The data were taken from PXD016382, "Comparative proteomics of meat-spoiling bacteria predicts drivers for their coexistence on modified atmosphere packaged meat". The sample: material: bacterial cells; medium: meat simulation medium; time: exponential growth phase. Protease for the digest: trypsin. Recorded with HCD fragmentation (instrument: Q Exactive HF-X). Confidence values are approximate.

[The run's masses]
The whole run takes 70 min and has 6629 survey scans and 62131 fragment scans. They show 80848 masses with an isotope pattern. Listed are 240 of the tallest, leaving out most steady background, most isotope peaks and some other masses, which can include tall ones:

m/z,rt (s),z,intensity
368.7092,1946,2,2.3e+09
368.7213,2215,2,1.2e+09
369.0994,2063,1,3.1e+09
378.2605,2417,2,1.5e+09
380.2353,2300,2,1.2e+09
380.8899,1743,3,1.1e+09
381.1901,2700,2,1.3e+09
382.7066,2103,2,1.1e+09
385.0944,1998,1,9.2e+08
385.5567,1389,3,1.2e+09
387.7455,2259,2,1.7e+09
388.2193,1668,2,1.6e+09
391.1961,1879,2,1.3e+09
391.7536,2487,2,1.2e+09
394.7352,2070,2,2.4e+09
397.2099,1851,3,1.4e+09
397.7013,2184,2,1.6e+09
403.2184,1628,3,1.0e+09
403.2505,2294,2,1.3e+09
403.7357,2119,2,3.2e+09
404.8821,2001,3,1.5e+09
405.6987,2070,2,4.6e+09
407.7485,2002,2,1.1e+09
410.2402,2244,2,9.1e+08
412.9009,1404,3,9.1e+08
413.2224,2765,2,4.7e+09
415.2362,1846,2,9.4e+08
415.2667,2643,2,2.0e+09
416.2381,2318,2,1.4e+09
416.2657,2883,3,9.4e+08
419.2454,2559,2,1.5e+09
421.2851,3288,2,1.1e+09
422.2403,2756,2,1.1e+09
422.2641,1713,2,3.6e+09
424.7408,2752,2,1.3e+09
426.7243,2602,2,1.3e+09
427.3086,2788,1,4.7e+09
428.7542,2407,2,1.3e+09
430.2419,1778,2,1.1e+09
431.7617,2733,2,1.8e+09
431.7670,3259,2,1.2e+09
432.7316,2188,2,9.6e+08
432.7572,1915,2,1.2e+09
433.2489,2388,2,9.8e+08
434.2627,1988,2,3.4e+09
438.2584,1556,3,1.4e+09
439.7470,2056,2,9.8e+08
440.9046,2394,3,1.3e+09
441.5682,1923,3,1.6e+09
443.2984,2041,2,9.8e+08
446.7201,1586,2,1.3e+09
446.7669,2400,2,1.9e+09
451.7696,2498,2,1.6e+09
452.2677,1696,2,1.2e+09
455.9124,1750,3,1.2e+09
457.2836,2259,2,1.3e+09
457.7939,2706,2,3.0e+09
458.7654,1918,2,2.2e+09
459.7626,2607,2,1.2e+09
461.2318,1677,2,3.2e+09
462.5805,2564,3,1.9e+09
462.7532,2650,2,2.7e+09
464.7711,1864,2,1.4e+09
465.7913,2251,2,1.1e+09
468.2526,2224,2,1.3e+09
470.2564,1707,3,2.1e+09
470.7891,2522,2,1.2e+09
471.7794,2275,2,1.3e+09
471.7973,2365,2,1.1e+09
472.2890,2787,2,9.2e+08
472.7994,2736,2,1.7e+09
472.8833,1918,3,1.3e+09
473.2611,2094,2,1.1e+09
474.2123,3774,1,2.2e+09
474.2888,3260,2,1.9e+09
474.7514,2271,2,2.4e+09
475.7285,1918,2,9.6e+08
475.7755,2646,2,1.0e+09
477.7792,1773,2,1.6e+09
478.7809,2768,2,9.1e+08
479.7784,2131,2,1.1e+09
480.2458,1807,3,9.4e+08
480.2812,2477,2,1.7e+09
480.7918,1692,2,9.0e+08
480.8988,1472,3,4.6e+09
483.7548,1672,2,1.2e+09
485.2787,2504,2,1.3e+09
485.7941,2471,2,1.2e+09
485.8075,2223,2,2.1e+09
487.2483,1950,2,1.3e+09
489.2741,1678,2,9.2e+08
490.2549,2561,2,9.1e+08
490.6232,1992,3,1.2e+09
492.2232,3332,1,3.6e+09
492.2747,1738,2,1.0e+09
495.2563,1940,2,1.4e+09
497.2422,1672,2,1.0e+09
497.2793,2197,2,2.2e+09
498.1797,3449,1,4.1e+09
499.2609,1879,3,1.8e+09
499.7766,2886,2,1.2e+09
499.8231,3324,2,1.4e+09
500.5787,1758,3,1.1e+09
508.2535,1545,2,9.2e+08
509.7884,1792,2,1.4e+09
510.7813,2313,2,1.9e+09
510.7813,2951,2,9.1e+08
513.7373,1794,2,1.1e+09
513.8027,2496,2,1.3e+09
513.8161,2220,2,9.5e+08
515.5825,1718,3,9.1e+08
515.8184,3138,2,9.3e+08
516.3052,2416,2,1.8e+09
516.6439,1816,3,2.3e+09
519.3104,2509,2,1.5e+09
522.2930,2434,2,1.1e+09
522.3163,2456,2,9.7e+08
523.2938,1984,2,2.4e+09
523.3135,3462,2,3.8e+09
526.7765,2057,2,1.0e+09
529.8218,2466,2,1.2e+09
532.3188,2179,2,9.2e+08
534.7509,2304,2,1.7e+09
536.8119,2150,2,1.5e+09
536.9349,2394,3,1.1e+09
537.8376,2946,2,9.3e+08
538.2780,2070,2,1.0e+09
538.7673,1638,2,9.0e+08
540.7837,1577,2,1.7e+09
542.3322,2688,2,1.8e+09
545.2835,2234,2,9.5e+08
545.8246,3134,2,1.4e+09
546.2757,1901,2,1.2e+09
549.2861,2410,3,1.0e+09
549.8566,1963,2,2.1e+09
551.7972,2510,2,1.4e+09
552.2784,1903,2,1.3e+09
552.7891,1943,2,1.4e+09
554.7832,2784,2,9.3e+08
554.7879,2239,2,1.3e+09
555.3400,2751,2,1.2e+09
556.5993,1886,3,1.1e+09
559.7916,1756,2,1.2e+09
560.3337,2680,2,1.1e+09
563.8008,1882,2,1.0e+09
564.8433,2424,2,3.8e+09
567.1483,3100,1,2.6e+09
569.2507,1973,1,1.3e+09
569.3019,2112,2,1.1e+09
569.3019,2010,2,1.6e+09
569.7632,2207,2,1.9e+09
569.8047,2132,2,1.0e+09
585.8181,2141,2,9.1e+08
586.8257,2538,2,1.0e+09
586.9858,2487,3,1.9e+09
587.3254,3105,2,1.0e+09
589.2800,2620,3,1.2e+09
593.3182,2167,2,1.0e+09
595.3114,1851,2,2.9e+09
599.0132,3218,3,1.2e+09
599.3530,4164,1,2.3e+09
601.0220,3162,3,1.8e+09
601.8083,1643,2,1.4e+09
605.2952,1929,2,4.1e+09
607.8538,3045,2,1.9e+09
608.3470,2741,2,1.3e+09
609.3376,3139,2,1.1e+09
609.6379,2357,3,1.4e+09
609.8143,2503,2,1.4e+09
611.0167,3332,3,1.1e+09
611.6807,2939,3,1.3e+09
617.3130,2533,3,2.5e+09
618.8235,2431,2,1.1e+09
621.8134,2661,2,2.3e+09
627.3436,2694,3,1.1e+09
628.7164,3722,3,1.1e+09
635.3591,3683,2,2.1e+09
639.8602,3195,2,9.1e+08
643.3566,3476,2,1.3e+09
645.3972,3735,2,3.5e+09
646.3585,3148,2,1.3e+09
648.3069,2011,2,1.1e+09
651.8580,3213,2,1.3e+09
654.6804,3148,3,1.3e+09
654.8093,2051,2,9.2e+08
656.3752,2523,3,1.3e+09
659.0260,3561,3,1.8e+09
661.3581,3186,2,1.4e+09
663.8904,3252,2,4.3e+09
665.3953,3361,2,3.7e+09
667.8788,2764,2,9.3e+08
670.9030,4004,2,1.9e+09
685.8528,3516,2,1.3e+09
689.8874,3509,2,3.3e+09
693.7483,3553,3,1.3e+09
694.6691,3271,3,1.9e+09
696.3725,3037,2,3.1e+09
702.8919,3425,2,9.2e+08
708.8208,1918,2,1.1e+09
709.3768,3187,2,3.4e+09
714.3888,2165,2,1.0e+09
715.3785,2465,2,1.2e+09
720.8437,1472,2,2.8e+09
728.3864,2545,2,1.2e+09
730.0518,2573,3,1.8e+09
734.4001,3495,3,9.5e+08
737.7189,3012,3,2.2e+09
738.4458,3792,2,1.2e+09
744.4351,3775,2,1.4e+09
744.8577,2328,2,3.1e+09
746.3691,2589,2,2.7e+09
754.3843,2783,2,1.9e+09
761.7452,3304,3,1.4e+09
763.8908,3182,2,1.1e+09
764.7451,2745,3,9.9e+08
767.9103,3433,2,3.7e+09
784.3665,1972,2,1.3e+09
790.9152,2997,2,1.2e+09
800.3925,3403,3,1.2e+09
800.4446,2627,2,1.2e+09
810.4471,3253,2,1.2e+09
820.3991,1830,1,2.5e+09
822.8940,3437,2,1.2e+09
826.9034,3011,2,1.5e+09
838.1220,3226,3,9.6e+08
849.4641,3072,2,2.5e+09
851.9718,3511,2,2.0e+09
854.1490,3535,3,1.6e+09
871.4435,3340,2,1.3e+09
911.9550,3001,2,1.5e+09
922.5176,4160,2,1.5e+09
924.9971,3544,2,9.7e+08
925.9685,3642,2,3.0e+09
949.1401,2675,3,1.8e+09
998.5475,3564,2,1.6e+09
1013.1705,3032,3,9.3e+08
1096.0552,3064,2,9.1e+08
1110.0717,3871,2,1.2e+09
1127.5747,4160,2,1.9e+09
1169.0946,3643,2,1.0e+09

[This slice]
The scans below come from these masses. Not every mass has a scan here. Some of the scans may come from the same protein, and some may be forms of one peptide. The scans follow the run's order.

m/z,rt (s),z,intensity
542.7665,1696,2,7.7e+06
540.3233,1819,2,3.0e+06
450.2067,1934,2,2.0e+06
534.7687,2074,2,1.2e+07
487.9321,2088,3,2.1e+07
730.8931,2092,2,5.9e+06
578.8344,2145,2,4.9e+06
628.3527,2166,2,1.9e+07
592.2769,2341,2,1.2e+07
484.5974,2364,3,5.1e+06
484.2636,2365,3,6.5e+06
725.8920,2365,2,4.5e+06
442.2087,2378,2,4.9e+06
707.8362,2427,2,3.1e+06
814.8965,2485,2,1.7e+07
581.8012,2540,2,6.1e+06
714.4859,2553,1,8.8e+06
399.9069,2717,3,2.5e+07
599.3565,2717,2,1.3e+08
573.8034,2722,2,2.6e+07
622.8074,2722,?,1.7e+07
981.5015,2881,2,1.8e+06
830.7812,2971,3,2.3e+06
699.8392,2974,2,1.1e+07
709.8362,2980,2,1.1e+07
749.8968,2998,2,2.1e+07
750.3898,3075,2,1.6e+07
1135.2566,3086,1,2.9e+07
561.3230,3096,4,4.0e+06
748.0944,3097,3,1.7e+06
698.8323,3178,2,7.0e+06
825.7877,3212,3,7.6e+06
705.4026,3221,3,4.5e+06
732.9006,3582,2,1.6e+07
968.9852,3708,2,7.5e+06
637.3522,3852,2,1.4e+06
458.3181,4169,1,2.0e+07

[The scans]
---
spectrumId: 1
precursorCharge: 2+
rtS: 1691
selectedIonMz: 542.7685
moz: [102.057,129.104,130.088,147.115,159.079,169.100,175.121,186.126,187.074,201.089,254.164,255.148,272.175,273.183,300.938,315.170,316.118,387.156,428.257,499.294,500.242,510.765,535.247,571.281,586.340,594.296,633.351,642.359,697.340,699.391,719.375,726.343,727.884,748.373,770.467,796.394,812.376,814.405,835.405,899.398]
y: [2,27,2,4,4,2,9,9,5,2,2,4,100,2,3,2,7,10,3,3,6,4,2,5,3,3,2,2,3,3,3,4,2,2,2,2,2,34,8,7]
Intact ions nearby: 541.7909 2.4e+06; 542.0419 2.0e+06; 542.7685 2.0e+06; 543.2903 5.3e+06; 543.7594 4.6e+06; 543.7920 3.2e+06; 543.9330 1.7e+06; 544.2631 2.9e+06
Sequences that fit: {"GKSDFEVM(+15.99)R": "90%"}
Matched peaks: b2 at 186.126, y1 at 175.121, y7-CH4SO at 835.405, y7 at 899.398, b3-H2O at 255.148, parent-CH4SO++ at 510.765, y5 at 697.340, b5 at 535.247, y6-CH4SO at 748.373, Imm-E at 102.057, y6 at 812.376, b2-NH3 at 169.100
Another precursor seems to contribute: DAEALAKDPR/2 at m/z 543.29, with b2 at 187.074, y2 at 272.175, b3 at 316.118, b4 at 387.156, b5 at 500.242, b6 at 571.281, y5 at 586.340, b8 at 814.405

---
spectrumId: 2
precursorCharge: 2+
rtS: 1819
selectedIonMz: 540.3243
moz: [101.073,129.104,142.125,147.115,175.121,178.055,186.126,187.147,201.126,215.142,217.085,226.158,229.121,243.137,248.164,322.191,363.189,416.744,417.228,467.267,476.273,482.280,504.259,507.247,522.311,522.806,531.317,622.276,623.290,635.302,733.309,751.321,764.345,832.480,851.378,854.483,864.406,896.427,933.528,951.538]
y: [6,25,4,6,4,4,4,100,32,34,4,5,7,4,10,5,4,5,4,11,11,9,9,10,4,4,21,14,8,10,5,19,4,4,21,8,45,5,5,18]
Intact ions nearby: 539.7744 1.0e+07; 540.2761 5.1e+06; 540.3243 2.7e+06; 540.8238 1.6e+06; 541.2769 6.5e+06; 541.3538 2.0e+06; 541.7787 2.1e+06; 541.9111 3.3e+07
Sequences that fit: {"KPGTITPHTK": "98%"}
Matched peaks: y1-H2O at 129.104, parent-H2O++ at 531.317, y9 at 951.538, y9++ at 476.273, b9++ at 467.267, y2 at 248.164, y4 at 482.280, y8 at 854.483, y1 at 147.115, b2 at 226.158, b9 at 933.528, b8++ at 416.744, b8 at 832.480

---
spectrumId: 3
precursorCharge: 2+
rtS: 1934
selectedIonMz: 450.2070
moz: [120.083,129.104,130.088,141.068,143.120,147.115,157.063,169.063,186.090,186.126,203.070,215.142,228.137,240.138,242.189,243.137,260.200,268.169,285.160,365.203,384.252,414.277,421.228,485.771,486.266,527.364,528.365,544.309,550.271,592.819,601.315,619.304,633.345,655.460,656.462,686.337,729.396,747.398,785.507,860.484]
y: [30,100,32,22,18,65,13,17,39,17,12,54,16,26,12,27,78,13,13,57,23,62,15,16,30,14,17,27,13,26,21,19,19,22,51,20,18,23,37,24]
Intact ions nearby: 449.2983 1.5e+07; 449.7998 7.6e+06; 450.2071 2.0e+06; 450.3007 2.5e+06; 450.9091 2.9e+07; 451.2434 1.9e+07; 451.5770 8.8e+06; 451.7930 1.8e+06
Sequences that fit: {"SDFEVM(+15.99)R": "90%"}
Matched peaks: y4-CH4SO at 486.266, Imm-F at 120.083, y3 at 421.228, y4 at 550.271, b2 at 203.070

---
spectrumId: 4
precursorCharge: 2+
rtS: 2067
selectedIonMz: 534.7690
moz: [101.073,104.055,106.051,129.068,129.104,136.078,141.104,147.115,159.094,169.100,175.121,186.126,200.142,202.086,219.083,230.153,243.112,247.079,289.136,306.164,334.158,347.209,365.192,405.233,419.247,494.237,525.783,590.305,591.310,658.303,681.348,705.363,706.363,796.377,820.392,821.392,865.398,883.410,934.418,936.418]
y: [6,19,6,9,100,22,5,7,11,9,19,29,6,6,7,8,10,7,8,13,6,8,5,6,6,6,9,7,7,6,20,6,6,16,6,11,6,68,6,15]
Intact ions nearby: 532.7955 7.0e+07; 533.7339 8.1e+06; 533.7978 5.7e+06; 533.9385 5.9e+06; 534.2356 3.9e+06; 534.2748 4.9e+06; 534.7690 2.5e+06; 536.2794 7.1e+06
Compared with scan 1, the neutral mass is about 16.00 Da lighter. Recurring here: scan 1's b2 and y1. Moved by the same mass: that scan's y5 to 681.348, y6 to 796.377, y7 to 883.410.
Sequences that fit: {"GKSDFEVMR": "99%"}
Matched peaks: y7 at 883.410, b2 at 186.126, y5 at 681.348, y1 at 175.121, Imm-M at 104.055, y6 at 796.377, y2 at 306.164, b2-NH3 at 169.100, y2-NH3 at 289.136, y7-H2O at 865.398, y3 at 405.233

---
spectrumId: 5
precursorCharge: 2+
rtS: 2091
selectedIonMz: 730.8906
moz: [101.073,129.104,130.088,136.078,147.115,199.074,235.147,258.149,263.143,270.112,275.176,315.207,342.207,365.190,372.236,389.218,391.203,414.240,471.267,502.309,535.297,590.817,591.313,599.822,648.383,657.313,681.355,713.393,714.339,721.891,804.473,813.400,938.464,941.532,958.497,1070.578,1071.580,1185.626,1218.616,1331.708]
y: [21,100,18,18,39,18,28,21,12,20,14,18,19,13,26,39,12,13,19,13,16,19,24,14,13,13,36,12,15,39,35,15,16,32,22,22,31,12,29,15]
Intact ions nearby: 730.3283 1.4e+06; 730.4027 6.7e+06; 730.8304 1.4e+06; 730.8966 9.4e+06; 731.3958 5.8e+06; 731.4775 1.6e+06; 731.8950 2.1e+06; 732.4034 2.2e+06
Sequences that fit: {"VYQEHGVLYGPAK": "99%"}
Matched peaks: y1-H2O at 129.104, parent-H2O++ at 721.891, y1 at 147.115, y12++ at 681.355, y8 at 804.473, y9 at 941.532, a2 at 235.147, y11-NH3++ at 591.313, y10 at 1070.578, Imm-Q at 101.073, y11-H2O++ at 590.817, y9++ at 471.267, y3 at 315.207, y1-NH3 at 130.088, Imm-Y at 136.078, y5 at 535.297, b7 at 813.400, y11++ at 599.822, b5 at 657.313, y6 at 648.383, b3 at 391.203, b2 at 263.143
Another precursor seems to contribute: KLGDENTSLINQK/2 at m/z 730.40, with y2 at 275.176, y3 at 389.218, b4 at 414.240, y4 at 502.309, b9 at 958.497, b10 at 1071.580, b11 at 1185.626, y11 at 1218.616

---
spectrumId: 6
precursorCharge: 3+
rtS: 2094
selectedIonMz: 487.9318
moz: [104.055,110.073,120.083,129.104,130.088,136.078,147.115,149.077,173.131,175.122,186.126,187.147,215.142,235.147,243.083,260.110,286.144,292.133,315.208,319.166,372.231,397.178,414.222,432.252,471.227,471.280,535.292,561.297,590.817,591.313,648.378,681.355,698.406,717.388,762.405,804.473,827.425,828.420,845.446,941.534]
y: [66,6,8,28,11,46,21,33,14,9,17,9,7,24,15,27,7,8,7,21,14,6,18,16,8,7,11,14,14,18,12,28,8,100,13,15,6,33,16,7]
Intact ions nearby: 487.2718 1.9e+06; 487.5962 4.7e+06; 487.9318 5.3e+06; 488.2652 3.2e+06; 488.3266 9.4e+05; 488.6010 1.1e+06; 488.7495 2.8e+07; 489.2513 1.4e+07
Sequences that fit: {"VYQEHGVLYGPAK as its M+1 isotope": "99%"}
Matched peaks: Imm-Y at 136.078, y1-H2O at 129.104, y12++ at 681.355, a2 at 235.147, y1 at 147.115, y11-NH3++ at 591.313, y8 at 804.473, y4 at 372.231, y11-H2O++ at 590.817, y6 at 648.378, y5 at 535.292, y1-NH3 at 130.088, y9 at 941.534, y3 at 315.208, Imm-H at 110.073

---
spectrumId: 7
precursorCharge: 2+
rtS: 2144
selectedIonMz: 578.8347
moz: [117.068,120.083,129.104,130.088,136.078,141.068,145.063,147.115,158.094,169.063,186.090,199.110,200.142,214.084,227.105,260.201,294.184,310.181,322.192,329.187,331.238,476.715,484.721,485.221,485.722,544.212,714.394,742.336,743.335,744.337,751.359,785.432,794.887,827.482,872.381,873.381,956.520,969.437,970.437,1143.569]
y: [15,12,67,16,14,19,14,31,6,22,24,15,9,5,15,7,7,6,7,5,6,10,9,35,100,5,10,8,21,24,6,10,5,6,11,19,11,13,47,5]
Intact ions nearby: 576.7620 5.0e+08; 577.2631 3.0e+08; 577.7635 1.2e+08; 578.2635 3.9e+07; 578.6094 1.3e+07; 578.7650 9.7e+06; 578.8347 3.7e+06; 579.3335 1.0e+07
Sequences that fit: {"AKEYIAAVYK as its M+1 isotope": "75%"}
Matched peaks: y1-H2O at 129.104, y1 at 147.115, y1-NH3 at 130.088, Imm-Y at 136.078, y8 at 956.520, b2 at 200.142, y7 at 827.482, y2 at 310.181, b3 at 329.187

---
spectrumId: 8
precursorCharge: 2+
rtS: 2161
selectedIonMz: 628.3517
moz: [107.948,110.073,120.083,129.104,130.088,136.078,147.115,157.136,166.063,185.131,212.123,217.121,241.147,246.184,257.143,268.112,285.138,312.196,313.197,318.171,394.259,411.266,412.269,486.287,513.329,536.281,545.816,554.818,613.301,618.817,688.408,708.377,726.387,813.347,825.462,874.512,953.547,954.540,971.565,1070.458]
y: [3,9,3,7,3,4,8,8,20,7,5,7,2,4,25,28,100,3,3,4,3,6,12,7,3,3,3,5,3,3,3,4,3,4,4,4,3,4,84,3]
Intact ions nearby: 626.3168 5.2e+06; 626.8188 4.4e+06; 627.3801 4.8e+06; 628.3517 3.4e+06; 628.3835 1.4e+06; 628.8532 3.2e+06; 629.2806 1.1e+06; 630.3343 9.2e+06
Sequences that fit: {"FHPSVNQSIVK": "99%"}
Matched peaks: b2 at 285.138, y9 at 971.565, a2 at 257.143, Imm-H at 110.073, y1 at 147.115, y1-H2O at 129.104, y9++ at 486.287, y10++ at 554.818, y8 at 874.512, y2 at 246.184, y9-NH3 at 954.540, y1-NH3 at 130.088, Imm-F at 120.083, y10-H2O++ at 545.816, y9-H2O at 953.547, y6 at 688.408, int(PSVNQS) at 613.301

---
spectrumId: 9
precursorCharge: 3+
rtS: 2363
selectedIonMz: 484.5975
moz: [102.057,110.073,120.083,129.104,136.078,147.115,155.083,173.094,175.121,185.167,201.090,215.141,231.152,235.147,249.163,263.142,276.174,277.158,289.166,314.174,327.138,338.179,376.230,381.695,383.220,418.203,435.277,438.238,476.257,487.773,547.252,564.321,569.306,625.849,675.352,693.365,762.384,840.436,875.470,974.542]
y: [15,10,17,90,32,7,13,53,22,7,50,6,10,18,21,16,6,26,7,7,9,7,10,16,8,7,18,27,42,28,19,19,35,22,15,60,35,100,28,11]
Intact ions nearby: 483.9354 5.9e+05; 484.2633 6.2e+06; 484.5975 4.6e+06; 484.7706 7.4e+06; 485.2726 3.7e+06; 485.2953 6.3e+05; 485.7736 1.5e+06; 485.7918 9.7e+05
Sequences that fit: {"AEIYVLSKEEGGR as its M+1 isotope": "99%"}
Matched peaks: a2 at 173.094, b2 at 201.090, y10++ at 569.306, y7 at 762.384, Imm-Y at 136.078, y9++ at 487.773, y8 at 875.470, y8++ at 438.238, int(IY) at 277.158, y11++ at 625.849, y1 at 175.121, int(IY-CO) at 249.163, y5 at 547.252, int(YV-CO) at 235.147, y7++ at 381.695, int(YV) at 263.142, Imm-E at 102.057, y6 at 675.352, y9 at 974.542, int(IYV) at 376.230, y6++ at 338.179, y3 at 289.166, b3 at 314.174

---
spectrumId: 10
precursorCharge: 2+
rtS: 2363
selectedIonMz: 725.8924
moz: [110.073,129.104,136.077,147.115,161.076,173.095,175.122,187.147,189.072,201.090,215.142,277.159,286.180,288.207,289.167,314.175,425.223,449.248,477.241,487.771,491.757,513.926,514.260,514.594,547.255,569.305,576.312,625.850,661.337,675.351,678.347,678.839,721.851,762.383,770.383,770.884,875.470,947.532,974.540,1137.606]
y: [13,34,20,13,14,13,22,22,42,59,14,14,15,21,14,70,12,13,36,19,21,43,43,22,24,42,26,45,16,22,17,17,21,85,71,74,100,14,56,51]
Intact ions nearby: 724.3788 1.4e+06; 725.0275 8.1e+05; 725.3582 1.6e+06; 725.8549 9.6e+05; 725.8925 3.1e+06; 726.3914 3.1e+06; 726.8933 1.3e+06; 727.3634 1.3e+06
Sequences that fit: {"AEIYVLSKEEGGR": "99%"}
Matched peaks: y8 at 875.470, y7 at 762.383, b3 at 314.175, b2 at 201.090, y9 at 974.540, y10 at 1137.606, y11++ at 625.850, y10++ at 569.305, b4 at 477.241, b5 at 576.312, y5 at 547.255, y6 at 675.351, y1 at 175.122, Imm-Y at 136.077, y9++ at 487.771, a3 at 286.180, int(IY) at 277.159, y3 at 289.167, a4 at 449.248, a2 at 173.095

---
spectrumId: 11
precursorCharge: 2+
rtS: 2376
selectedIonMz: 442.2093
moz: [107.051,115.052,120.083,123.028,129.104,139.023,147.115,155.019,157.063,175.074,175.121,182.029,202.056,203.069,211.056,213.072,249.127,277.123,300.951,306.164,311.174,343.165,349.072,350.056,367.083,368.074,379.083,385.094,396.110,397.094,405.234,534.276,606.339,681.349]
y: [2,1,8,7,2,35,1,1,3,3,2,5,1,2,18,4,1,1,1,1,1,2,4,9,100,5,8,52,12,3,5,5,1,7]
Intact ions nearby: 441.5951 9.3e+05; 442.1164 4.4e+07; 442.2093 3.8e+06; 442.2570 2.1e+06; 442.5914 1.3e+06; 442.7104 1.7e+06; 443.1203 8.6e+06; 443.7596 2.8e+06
Relative to scan 3, the neutral mass is about 16.00 Da lighter. Shared peaks include scan 3's b2. Shifted by that mass: that scan's y3 to 405.234, y4 to 534.276.
Sequences that fit: {"SDFEVMR": "90%"}
Matched peaks: Imm-F at 120.083, y5 at 681.349, y4 at 534.276, y3 at 405.234, a2 at 175.074, b2 at 203.069, y1 at 175.121, y2 at 306.164

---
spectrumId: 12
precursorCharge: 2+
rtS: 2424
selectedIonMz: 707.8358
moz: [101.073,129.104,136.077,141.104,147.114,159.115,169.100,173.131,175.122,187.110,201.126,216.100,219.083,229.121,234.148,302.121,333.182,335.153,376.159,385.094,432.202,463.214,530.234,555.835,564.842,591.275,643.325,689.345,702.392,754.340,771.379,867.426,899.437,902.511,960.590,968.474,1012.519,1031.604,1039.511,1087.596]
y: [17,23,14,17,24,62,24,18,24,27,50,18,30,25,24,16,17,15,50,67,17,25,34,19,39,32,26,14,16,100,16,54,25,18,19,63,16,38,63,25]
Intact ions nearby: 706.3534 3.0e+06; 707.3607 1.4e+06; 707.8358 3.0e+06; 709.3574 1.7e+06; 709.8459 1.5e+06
Sequences that fit: {"DIM(+15.99)ATIYQQC(+57.02)R": "99%"}
Matched peaks: y5 at 754.340, y7 at 968.474, y8 at 1039.511, y6 at 867.426, a2 at 201.126, b3 at 376.159, b5-H2O at 530.234, y4 at 591.275, int(M(+15.99)A) at 219.083, b6-H2O at 643.325, b2 at 229.121, y3 at 463.214, y1 at 175.122, Imm-Q at 101.073, y2 at 335.153, Imm-Y at 136.077

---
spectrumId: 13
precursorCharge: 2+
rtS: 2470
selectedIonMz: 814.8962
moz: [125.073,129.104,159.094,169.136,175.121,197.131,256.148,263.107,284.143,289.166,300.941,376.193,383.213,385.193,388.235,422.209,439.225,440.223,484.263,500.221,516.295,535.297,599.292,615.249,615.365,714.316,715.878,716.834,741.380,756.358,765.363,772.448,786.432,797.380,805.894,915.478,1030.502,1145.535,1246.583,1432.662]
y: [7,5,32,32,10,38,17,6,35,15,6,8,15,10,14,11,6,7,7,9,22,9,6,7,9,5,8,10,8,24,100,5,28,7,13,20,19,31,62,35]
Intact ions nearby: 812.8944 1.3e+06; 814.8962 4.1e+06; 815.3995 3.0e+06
Sequences that fit: {"VPWTDDEGNVQVNR": "99%"}
Matched peaks: y13++ at 765.363, y11 at 1246.583, b2 at 197.131, y12 at 1432.662, int(PW) at 284.143, Imm-W at 159.094, a2 at 169.136, y10 at 1145.535, y7 at 786.432, y13-H2O++ at 756.358, y4 at 516.295, y8 at 915.478, y9 at 1030.502, int(PW-CO) at 256.148, y2 at 289.166, b3 at 383.213, y3 at 388.235, parent-H2O++ at 805.894, y1 at 175.121, int(PWT) at 385.193, y12++ at 716.834, int(PWTD) at 500.221, y5 at 615.365, int(PWTDD) at 615.249, b4 at 484.263, b5 at 599.292, b6 at 714.316

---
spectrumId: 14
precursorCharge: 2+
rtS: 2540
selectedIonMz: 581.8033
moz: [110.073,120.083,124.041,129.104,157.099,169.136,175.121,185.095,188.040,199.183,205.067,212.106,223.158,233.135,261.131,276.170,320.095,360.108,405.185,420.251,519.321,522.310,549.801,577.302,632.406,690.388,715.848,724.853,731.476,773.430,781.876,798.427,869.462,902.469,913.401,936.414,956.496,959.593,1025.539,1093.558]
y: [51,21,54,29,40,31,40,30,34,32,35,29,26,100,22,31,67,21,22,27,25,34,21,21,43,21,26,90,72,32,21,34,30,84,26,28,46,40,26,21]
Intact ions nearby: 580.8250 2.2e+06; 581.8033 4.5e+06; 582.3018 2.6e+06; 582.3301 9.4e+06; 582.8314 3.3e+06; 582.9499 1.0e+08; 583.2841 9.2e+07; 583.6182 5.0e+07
Sequences that fit: {"M(+15.99)IEENILER": "90%"}
Matched peaks: a2 at 233.135, y7 at 902.469, y1 at 175.121, y6 at 773.430, b2 at 261.131

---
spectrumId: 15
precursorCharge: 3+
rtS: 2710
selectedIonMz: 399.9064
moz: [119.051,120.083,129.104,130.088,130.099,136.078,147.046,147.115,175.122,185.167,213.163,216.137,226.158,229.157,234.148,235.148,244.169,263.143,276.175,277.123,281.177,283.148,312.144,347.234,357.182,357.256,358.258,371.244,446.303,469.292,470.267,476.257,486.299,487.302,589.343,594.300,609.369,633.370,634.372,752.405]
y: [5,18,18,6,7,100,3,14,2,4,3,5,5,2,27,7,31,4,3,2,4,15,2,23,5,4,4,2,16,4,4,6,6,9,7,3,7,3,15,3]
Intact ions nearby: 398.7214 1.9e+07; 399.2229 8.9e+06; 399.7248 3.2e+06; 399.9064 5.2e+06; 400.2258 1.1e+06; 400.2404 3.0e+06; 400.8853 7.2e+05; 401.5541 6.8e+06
Sequences that fit: {"FKAEIYVLSK": "99%"}
Matched peaks: Imm-Y at 136.078, y2 at 234.148, y3 at 347.234, Imm-F at 120.083, y1-H2O at 129.104, y4 at 446.303, y1 at 147.115, y5 at 609.369, b5 at 589.343, int(YV-CO) at 235.148, y1-NH3 at 130.088, b4 at 476.257, y2-H2O at 216.137, int(YV) at 263.143, int(VL-CO) at 185.167, b6 at 752.405, b2 at 276.175, int(VL) at 213.163

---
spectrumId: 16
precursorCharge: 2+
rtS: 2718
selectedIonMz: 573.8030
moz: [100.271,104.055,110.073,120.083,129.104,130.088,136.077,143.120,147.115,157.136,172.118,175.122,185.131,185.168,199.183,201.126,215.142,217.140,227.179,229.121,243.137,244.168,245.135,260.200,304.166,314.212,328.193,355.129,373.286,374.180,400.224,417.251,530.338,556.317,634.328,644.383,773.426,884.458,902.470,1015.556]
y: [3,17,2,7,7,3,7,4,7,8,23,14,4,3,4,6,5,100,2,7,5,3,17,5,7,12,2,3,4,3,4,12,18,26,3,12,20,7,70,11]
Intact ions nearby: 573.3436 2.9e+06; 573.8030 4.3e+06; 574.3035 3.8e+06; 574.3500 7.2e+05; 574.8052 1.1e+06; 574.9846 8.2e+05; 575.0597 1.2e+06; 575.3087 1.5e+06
Compared with scan 14, the neutral mass is about 16.00 Da lighter. Recurring here: that scan's y1, y6 and y7. Moved by the same mass: that scan's b2 to 245.135.
Sequences that fit: {"MIEENILER": "99%"}
Matched peaks: a2 at 217.140, y7 at 902.470, y6 at 773.426, y4 at 530.338, b2 at 245.135, Imm-M at 104.055, y1 at 175.122, y3 at 417.251, y5 at 644.383, y8 at 1015.556, y7-H2O at 884.458, y2 at 304.166, int(IE) at 243.137, int(IE-CO) at 215.142, y3-NH3 at 400.224, int(IL-CO) at 199.183, b3 at 374.180, int(IL) at 227.179

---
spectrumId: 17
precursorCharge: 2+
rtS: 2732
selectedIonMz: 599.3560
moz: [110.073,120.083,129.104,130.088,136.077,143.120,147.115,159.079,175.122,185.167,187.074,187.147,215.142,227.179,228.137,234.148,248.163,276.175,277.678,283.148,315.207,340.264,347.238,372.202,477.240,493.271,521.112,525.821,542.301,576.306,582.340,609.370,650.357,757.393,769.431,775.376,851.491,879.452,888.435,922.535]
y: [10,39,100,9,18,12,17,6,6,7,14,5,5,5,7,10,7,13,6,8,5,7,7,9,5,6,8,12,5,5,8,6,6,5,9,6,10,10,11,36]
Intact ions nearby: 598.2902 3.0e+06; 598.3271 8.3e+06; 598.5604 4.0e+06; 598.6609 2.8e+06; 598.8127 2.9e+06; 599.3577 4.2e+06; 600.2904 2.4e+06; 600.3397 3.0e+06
Same neutral mass as scan 15, in a different charge state and at about the same time. Recurring here: that scan's b2, y1, y2, y3 and y5.
Sequences that fit: {"FKAEIYVLSK": "99%"}
Matched peaks: y1-H2O at 129.104, Imm-F at 120.083, y8 at 922.535, Imm-Y at 136.077, y1 at 147.115, b2 at 276.175, y9++ at 525.821, y7 at 851.491, y2 at 234.148, y1-NH3 at 130.088, y3 at 347.238, y5 at 609.370, int(AEIY) at 477.240

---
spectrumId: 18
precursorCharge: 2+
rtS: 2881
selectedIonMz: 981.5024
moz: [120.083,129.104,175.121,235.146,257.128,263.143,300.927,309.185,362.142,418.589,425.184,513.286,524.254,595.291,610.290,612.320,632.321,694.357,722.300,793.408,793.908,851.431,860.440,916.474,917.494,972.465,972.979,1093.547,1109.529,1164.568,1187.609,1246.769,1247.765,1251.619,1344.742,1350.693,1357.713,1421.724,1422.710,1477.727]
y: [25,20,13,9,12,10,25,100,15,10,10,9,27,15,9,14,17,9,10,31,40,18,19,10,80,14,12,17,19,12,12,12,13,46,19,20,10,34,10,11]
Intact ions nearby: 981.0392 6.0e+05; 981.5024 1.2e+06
Sequences that fit: {"AANAGGVAVSALEM(+15.99)SQNSIR": "80%", "AANAGGVAVSALEM(+15.99)SQNSLR": "10%"}
Leucine and isoleucine cannot be told apart here.
Matched peaks for the leading candidate: y11 at 1251.619, y13 at 1421.724, b7-NH3 at 524.254, y12 at 1350.693, y9 at 1093.547, b8-NH3 at 595.291, b8 at 612.320, y1 at 175.121, parent-NH3++ at 972.979, b3 at 257.128, b6-NH3 at 425.184, b9-NH3 at 694.357

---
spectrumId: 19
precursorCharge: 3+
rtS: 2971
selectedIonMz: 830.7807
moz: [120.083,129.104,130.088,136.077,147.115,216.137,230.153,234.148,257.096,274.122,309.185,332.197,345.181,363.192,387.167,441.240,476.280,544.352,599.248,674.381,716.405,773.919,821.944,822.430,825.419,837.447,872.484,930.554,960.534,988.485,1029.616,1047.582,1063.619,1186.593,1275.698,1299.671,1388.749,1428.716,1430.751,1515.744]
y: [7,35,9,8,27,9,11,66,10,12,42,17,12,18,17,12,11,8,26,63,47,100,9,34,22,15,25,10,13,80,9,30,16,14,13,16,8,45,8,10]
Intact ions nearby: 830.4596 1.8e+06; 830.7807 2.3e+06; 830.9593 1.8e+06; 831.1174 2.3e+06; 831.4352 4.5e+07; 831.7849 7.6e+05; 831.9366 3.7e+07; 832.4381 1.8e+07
Sequences that fit: {"KLVAQGVYAVAEGANM(+15.99)PSDLEAIK": "60%"}
Matched peaks: y1 at 147.115, y8 at 872.484, y11-H2O at 1186.593, b9 at 930.554, y1-NH3 at 130.088, b10 at 1029.616, Imm-Y at 136.077

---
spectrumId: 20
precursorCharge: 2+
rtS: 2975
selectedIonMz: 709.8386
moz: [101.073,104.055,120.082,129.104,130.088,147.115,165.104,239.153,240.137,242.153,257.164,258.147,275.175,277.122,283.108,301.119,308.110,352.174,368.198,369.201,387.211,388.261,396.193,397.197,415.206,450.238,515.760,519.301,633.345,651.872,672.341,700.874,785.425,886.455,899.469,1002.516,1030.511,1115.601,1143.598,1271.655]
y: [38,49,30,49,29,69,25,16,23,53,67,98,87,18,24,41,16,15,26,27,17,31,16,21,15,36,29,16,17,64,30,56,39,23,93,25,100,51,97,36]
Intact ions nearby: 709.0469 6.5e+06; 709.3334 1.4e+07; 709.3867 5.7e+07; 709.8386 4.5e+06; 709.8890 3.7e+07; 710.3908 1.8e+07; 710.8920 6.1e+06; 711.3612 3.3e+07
Sequences that fit: {"FC(+57.02)QSFMTELQK": "90%"}
Matched peaks: y2-NH3 at 258.147, y2 at 275.175, y1 at 147.115, Imm-M at 104.055, y3 at 388.261, Imm-F at 120.082, y1-NH3 at 130.088, b2 at 308.110

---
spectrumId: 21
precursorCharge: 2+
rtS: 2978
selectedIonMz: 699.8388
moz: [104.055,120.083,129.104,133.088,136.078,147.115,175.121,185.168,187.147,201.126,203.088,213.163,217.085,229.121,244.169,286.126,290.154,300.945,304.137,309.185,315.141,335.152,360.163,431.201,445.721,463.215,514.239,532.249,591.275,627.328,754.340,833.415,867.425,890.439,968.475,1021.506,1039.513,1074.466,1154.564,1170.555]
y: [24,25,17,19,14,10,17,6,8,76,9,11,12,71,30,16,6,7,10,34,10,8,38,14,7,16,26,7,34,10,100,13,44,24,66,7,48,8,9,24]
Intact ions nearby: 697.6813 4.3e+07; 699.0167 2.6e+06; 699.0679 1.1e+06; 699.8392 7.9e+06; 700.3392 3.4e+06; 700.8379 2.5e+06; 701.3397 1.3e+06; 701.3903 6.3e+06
Relative to scan 12, the neutral mass is about 15.99 Da lighter. Shared peaks include scan 12's y1, y2, y3, y4, y5, y6, y7 and y8. Moved by the same mass: that scan's b3 to 360.163.
Sequences that fit: {"DIMATIYQQC(+57.02)R": "99%"}
Matched peaks: y5 at 754.340, a2 at 201.126, b2 at 229.121, y7 at 968.475, y8 at 1039.513, y6 at 867.425, b3 at 360.163, y4 at 591.275, b5-H2O at 514.239, y9 at 1170.555, Imm-M at 104.055, y1 at 175.121, y3 at 463.215, int(MAT-H2O) at 286.126, Imm-Y at 136.078, b4 at 431.201, b6-H2O at 627.328, int(MAT) at 304.137, int(MA) at 203.088, y2 at 335.152, y8-H2O at 1021.506, b5 at 532.249

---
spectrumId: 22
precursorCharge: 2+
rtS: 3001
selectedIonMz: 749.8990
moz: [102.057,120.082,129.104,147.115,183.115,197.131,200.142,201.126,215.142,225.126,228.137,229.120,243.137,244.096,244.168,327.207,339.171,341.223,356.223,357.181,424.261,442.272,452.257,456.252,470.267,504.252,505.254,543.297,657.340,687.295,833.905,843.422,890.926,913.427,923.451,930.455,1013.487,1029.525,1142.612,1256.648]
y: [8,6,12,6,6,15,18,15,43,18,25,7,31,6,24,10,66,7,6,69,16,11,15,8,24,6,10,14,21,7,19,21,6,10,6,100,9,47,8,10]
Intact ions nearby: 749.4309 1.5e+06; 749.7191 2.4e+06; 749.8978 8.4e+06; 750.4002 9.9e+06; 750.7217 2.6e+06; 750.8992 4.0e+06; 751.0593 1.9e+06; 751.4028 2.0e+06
Sequences that fit: {"ELNLVSWNGNQPK": "99%"}
Matched peaks: y8 at 930.455, b3 at 357.181, b3-H2O at 339.171, y9 at 1029.525, a2 at 215.142, b2 at 243.137, int(LN) at 228.137, y2 at 244.168, b4 at 470.267, y6 at 657.340, y7 at 843.422, b2-H2O at 225.126, int(LN-CO) at 200.142, b4-H2O at 452.257, y5 at 543.297, y1-H2O at 129.104, a4 at 442.272, int(NLV) at 327.207, y8-NH3 at 913.427, y11 at 1256.648, y10 at 1142.612, a1 at 102.057, int(LNL) at 341.223, y1 at 147.115

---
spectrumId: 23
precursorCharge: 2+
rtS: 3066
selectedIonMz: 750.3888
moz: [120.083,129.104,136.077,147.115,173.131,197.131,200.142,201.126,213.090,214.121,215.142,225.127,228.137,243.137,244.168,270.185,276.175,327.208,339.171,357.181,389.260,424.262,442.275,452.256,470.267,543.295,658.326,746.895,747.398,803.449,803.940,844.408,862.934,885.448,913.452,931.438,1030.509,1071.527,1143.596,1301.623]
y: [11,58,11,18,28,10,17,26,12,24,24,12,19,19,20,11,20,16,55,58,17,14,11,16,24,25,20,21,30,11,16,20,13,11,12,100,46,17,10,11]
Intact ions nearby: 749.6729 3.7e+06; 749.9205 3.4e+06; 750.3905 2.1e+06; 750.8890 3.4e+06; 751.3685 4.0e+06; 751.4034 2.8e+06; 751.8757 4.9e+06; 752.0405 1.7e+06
Against scan 22, this peptide measures about 0.98 Da heavier. Shared peaks include that scan's b2, b3, b4, y1, y2 and y5. Shifted by that mass: scan 22's y6 to 658.326, y7 to 844.408, y8 to 931.438, y9 to 1030.509, y10 to 1143.596.
Sequences that fit: {"ELNLVSWN(+0.98)GNQPK": "99%"}
Matched peaks: y8 at 931.438, b3 at 357.181, y1-H2O at 129.104, b3-H2O at 339.171, y9 at 1030.509, y5 at 543.295, a2 at 215.142, b4 at 470.267, y2 at 244.168, y7 at 844.408, y6 at 658.326, b2 at 243.137, int(LN) at 228.137, y1 at 147.115, int(LN-CO) at 200.142, b4-H2O at 452.256, int(NLV) at 327.208, b2-H2O at 225.127, a4 at 442.275, y10 at 1143.596

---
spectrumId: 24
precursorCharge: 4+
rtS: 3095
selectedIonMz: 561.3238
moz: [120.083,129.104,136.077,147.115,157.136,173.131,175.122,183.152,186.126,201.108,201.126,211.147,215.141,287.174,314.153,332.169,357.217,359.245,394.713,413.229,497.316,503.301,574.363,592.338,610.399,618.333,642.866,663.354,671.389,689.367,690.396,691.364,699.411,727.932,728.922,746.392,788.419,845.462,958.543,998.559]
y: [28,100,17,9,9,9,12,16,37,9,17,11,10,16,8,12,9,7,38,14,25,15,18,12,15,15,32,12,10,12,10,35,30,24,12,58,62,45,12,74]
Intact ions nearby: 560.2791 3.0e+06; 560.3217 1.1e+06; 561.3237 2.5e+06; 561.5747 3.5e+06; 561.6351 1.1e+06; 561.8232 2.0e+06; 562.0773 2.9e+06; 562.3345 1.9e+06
Sequences that fit: {"KLN(+0.98)GFGAGVLTGKPIPMGGSLAR": "95%"}
Matched peaks: y10 at 998.559, y8 at 788.419, b8 at 746.392, b9 at 845.462, y8++ at 394.713, int(GK) at 186.126, y7 at 691.364, y13++ at 642.866, y14++ at 699.411, Imm-F at 120.083, b15++ at 727.932, int(SL) at 201.126, int(PI-CO) at 183.152, int(TGK) at 287.174, y5 at 503.301, b6 at 618.333, b7 at 689.367, y12++ at 592.338, y1 at 175.122, b10 at 958.543, int(PI) at 211.147, int(LT) at 215.141, b14++ at 671.389, b3 at 357.217, int(SL-CO) at 173.131, y3 at 359.245

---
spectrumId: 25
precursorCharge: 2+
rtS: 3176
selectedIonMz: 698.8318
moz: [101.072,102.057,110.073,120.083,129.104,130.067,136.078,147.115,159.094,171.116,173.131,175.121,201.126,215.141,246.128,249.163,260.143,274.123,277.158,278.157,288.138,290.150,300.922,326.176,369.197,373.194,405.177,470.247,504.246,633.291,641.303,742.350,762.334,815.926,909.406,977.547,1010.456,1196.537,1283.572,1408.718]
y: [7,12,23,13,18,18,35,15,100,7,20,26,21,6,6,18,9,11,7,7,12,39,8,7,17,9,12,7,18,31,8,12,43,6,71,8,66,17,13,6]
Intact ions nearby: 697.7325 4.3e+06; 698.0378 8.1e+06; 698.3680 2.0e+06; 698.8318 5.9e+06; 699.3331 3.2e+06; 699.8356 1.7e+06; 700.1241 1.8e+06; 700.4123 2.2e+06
Sequences that fit: {"LSWTFEEVDDR": "99%"}
Matched peaks: Imm-W at 159.094, y7 at 909.406, y8 at 1010.456, y6 at 762.334, y2 at 290.150, y5 at 633.291, y1 at 175.121, b2 at 201.126, a2 at 173.131, y4 at 504.246, b3-H2O at 369.197, y9 at 1196.537, y10 at 1283.572, Imm-F at 120.083, y3 at 405.177, Imm-E at 102.057, int(WT) at 288.138, int(SW) at 274.123, int(WT-CO) at 260.143, b4-H2O at 470.247, int(SW-CO) at 246.128

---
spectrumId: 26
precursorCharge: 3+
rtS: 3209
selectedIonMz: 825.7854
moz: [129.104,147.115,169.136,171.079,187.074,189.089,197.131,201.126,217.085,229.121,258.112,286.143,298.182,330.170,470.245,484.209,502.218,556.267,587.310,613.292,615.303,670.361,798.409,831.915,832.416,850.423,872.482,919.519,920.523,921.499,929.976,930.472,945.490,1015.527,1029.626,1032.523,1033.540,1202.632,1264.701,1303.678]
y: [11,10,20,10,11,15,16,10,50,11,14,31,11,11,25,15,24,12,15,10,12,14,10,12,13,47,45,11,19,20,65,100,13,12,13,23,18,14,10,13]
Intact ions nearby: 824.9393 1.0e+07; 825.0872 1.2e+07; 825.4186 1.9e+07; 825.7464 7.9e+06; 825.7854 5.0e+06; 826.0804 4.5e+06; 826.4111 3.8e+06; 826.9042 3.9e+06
Sequences that fit: {"KLVAQGVYAVAEGANMPSDLEAIK as its M+1 isotope": "40%"}
Matched peaks: y18-H2O++ at 930.472, y8 at 872.482, b14-H2O++ at 670.361, b10 at 1029.626, y1 at 147.115

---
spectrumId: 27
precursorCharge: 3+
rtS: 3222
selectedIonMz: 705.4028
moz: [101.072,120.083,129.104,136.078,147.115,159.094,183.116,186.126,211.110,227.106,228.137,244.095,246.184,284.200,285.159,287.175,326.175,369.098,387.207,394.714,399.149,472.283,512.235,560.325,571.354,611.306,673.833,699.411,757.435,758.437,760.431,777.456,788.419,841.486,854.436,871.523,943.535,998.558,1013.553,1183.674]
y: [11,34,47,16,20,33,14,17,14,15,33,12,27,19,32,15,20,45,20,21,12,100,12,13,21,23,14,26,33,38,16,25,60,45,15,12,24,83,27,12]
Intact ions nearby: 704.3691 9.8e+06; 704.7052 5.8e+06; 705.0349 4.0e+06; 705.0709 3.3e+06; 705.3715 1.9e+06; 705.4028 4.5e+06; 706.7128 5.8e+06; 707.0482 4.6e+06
Sequences that fit: {"LNGFGAGVLTGKPIPMGGSLAR as its M+1 isotope": "90%"}
Matched peaks: y10 at 998.558, y8 at 788.419, y18++ at 841.486, Imm-F at 120.083, b2 at 228.137, b3 at 285.159, y14++ at 699.411, y16++ at 777.456, y20++ at 943.535, y8++ at 394.714, int(TGK) at 287.175, b2-NH3 at 211.110, y6 at 560.325, y12 at 1183.674

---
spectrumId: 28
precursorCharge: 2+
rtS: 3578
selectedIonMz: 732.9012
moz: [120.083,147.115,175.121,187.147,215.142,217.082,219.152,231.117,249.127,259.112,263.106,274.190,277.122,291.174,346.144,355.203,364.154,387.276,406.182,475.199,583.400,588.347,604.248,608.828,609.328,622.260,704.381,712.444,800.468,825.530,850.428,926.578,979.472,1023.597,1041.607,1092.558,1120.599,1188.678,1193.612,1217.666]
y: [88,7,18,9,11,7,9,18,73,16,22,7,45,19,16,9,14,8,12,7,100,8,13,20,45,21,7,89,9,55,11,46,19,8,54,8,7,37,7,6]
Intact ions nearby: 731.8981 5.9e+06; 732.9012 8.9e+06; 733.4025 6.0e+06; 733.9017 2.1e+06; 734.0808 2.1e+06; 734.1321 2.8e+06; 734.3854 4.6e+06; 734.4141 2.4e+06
Sequences that fit: {"EFFDTIEPVLVR": "99%"}
Matched peaks: y5 at 583.400, y6 at 712.444, Imm-F at 120.083, a2 at 249.127, y7 at 825.530, y9 at 1041.607, y8 at 926.578, b2 at 277.122, y10 at 1188.678, int(FD) at 263.106, b5-H2O at 622.260, y1 at 175.121, int(FDT-H2O) at 346.144, b2-H2O at 259.112, int(FDT) at 364.154, b3-H2O at 406.182, int(TI) at 215.142, int(TI-CO) at 187.147, y9-H2O at 1023.597, y3 at 387.276, y2 at 274.190

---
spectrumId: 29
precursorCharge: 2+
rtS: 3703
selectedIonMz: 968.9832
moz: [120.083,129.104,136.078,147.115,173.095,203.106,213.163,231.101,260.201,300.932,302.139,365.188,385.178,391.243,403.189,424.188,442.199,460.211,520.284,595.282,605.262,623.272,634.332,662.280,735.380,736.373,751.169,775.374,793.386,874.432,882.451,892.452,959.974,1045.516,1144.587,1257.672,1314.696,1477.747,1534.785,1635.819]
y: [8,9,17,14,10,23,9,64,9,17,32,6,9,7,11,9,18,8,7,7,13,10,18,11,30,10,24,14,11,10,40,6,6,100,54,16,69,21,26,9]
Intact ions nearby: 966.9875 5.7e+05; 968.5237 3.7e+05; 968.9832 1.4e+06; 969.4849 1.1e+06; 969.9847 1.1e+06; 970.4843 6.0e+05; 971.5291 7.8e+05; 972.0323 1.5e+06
Sequences that fit: {"TEATGYGLVYFTNEMLK": "99%"}
Matched peaks: y8 at 1045.516, y11 at 1314.696, b2 at 231.101, y9 at 1144.587, y7 at 882.451, b3 at 302.139, y6 at 735.380, y13 at 1534.785, a2 at 203.106, y12 at 1477.747, y5 at 634.332, b5-H2O at 442.199, Imm-Y at 136.078, y10 at 1257.672, y1 at 147.115, b8-H2O at 775.374, b6-H2O at 605.262, b7-H2O at 662.280, b4 at 403.189, b8 at 793.386, b6 at 623.272, int(AT) at 173.095, y2 at 260.201, y14 at 1635.819, y1-H2O at 129.104, b4-H2O at 385.178, int(LV) at 213.163, Imm-F at 120.083, b5 at 460.211, y3 at 391.243, y4 at 520.284, a6 at 595.282, parent-H2O++ at 959.974, b9 at 892.452

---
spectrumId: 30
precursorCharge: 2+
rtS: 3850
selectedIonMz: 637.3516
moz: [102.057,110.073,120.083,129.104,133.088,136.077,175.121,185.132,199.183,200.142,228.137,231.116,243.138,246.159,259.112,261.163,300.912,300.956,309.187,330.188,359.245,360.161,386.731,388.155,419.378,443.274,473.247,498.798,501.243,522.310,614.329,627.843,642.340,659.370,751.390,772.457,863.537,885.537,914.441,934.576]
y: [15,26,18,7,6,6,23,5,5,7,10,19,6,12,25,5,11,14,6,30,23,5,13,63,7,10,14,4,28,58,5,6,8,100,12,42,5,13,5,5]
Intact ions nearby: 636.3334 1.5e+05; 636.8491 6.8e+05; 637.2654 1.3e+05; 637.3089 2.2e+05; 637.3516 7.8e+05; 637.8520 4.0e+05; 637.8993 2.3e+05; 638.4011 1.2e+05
Sequences that fit: no peptide assigned

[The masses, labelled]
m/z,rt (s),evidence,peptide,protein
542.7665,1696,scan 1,GKSDFEVM(+15.99)R,gdhA
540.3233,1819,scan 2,KPGTITPHTK,tuf
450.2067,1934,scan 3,SDFEVM(+15.99)R,gdhA
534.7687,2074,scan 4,GKSDFEVMR,gdhA
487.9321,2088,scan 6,VYQEHGVLYGPAK as its M+1 isotope,gdhA
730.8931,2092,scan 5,VYQEHGVLYGPAK,gdhA
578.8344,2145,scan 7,AKEYIAAVYK as its M+1 isotope (uncertain),"gdhA, if the peptide is right"
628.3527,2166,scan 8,FHPSVNQSIVK,gdhA
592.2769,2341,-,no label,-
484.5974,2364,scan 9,AEIYVLSKEEGGR as its M+1 isotope,tuf
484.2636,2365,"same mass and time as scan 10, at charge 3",AEIYVLSKEEGGR,tuf
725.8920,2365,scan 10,AEIYVLSKEEGGR,tuf
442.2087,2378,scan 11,SDFEVMR,gdhA
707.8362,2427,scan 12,DIM(+15.99)ATIYQQC(+57.02)R,gdhA
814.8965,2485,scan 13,VPWTDDEGNVQVNR,gdhA
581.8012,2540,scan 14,M(+15.99)IEENILER,gdhA
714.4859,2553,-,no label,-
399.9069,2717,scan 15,FKAEIYVLSK,tuf
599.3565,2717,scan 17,FKAEIYVLSK,tuf
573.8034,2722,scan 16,MIEENILER,gdhA
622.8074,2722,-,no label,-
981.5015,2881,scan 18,AANAGGVAVSALEM(+15.99)SQNSIR (I or L uncertain),gdhA
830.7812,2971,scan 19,KLVAQGVYAVAEGANM(+15.99)PSDLEAIK (uncertain),"gdhA, if the peptide is right"
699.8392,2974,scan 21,DIMATIYQQC(+57.02)R,gdhA
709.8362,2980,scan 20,FC(+57.02)QSFMTELQK,gdhA
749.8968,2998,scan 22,ELNLVSWNGNQPK,PC4/YdbC family ssDNA-binding protein (A0AAW9K856)
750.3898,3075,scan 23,ELNLVSWN(+0.98)GNQPK,PC4/YdbC family ssDNA-binding protein (A0AAW9K856)
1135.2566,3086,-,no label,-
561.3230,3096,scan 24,KLN(+0.98)GFGAGVLTGKPIPMGGSLAR,gdhA
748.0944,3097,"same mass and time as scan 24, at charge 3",KLN(+0.98)GFGAGVLTGKPIPMGGSLAR,gdhA
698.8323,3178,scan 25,LSWTFEEVDDR,gdhA
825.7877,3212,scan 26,KLVAQGVYAVAEGANMPSDLEAIK as its M+1 isotope (only a guess),"gdhA, if the peptide is right"
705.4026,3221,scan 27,LNGFGAGVLTGKPIPMGGSLAR as its M+1 isotope,gdhA
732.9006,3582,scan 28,EFFDTIEPVLVR,gdhA
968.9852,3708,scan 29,TEATGYGLVYFTNEMLK,gdhA
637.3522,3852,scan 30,no label,-
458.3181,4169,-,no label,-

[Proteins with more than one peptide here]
- Scans 1, 3, 4, 5, 6, 8, 11, 12, 13, 14, 16, 18, 20, 21, 24, 25, 27, 28 and 29: 14 peptides of Glutamate dehydrogenase (gdhA, A0AAW9K6Q1). These scans cover residues 31-42, 46-54, 66-79, 98-108, 138-157, 186-225, 358-401 and 404-414 of its 448 residues. Scans 7, 19 and 26 may belong here too.
- Scans 2, 9, 10, 15 and 17: 3 peptides of Elongation factor Tu (tuf, A0AAW8RE19). These scans cover residues 296-320 of its 395 residues.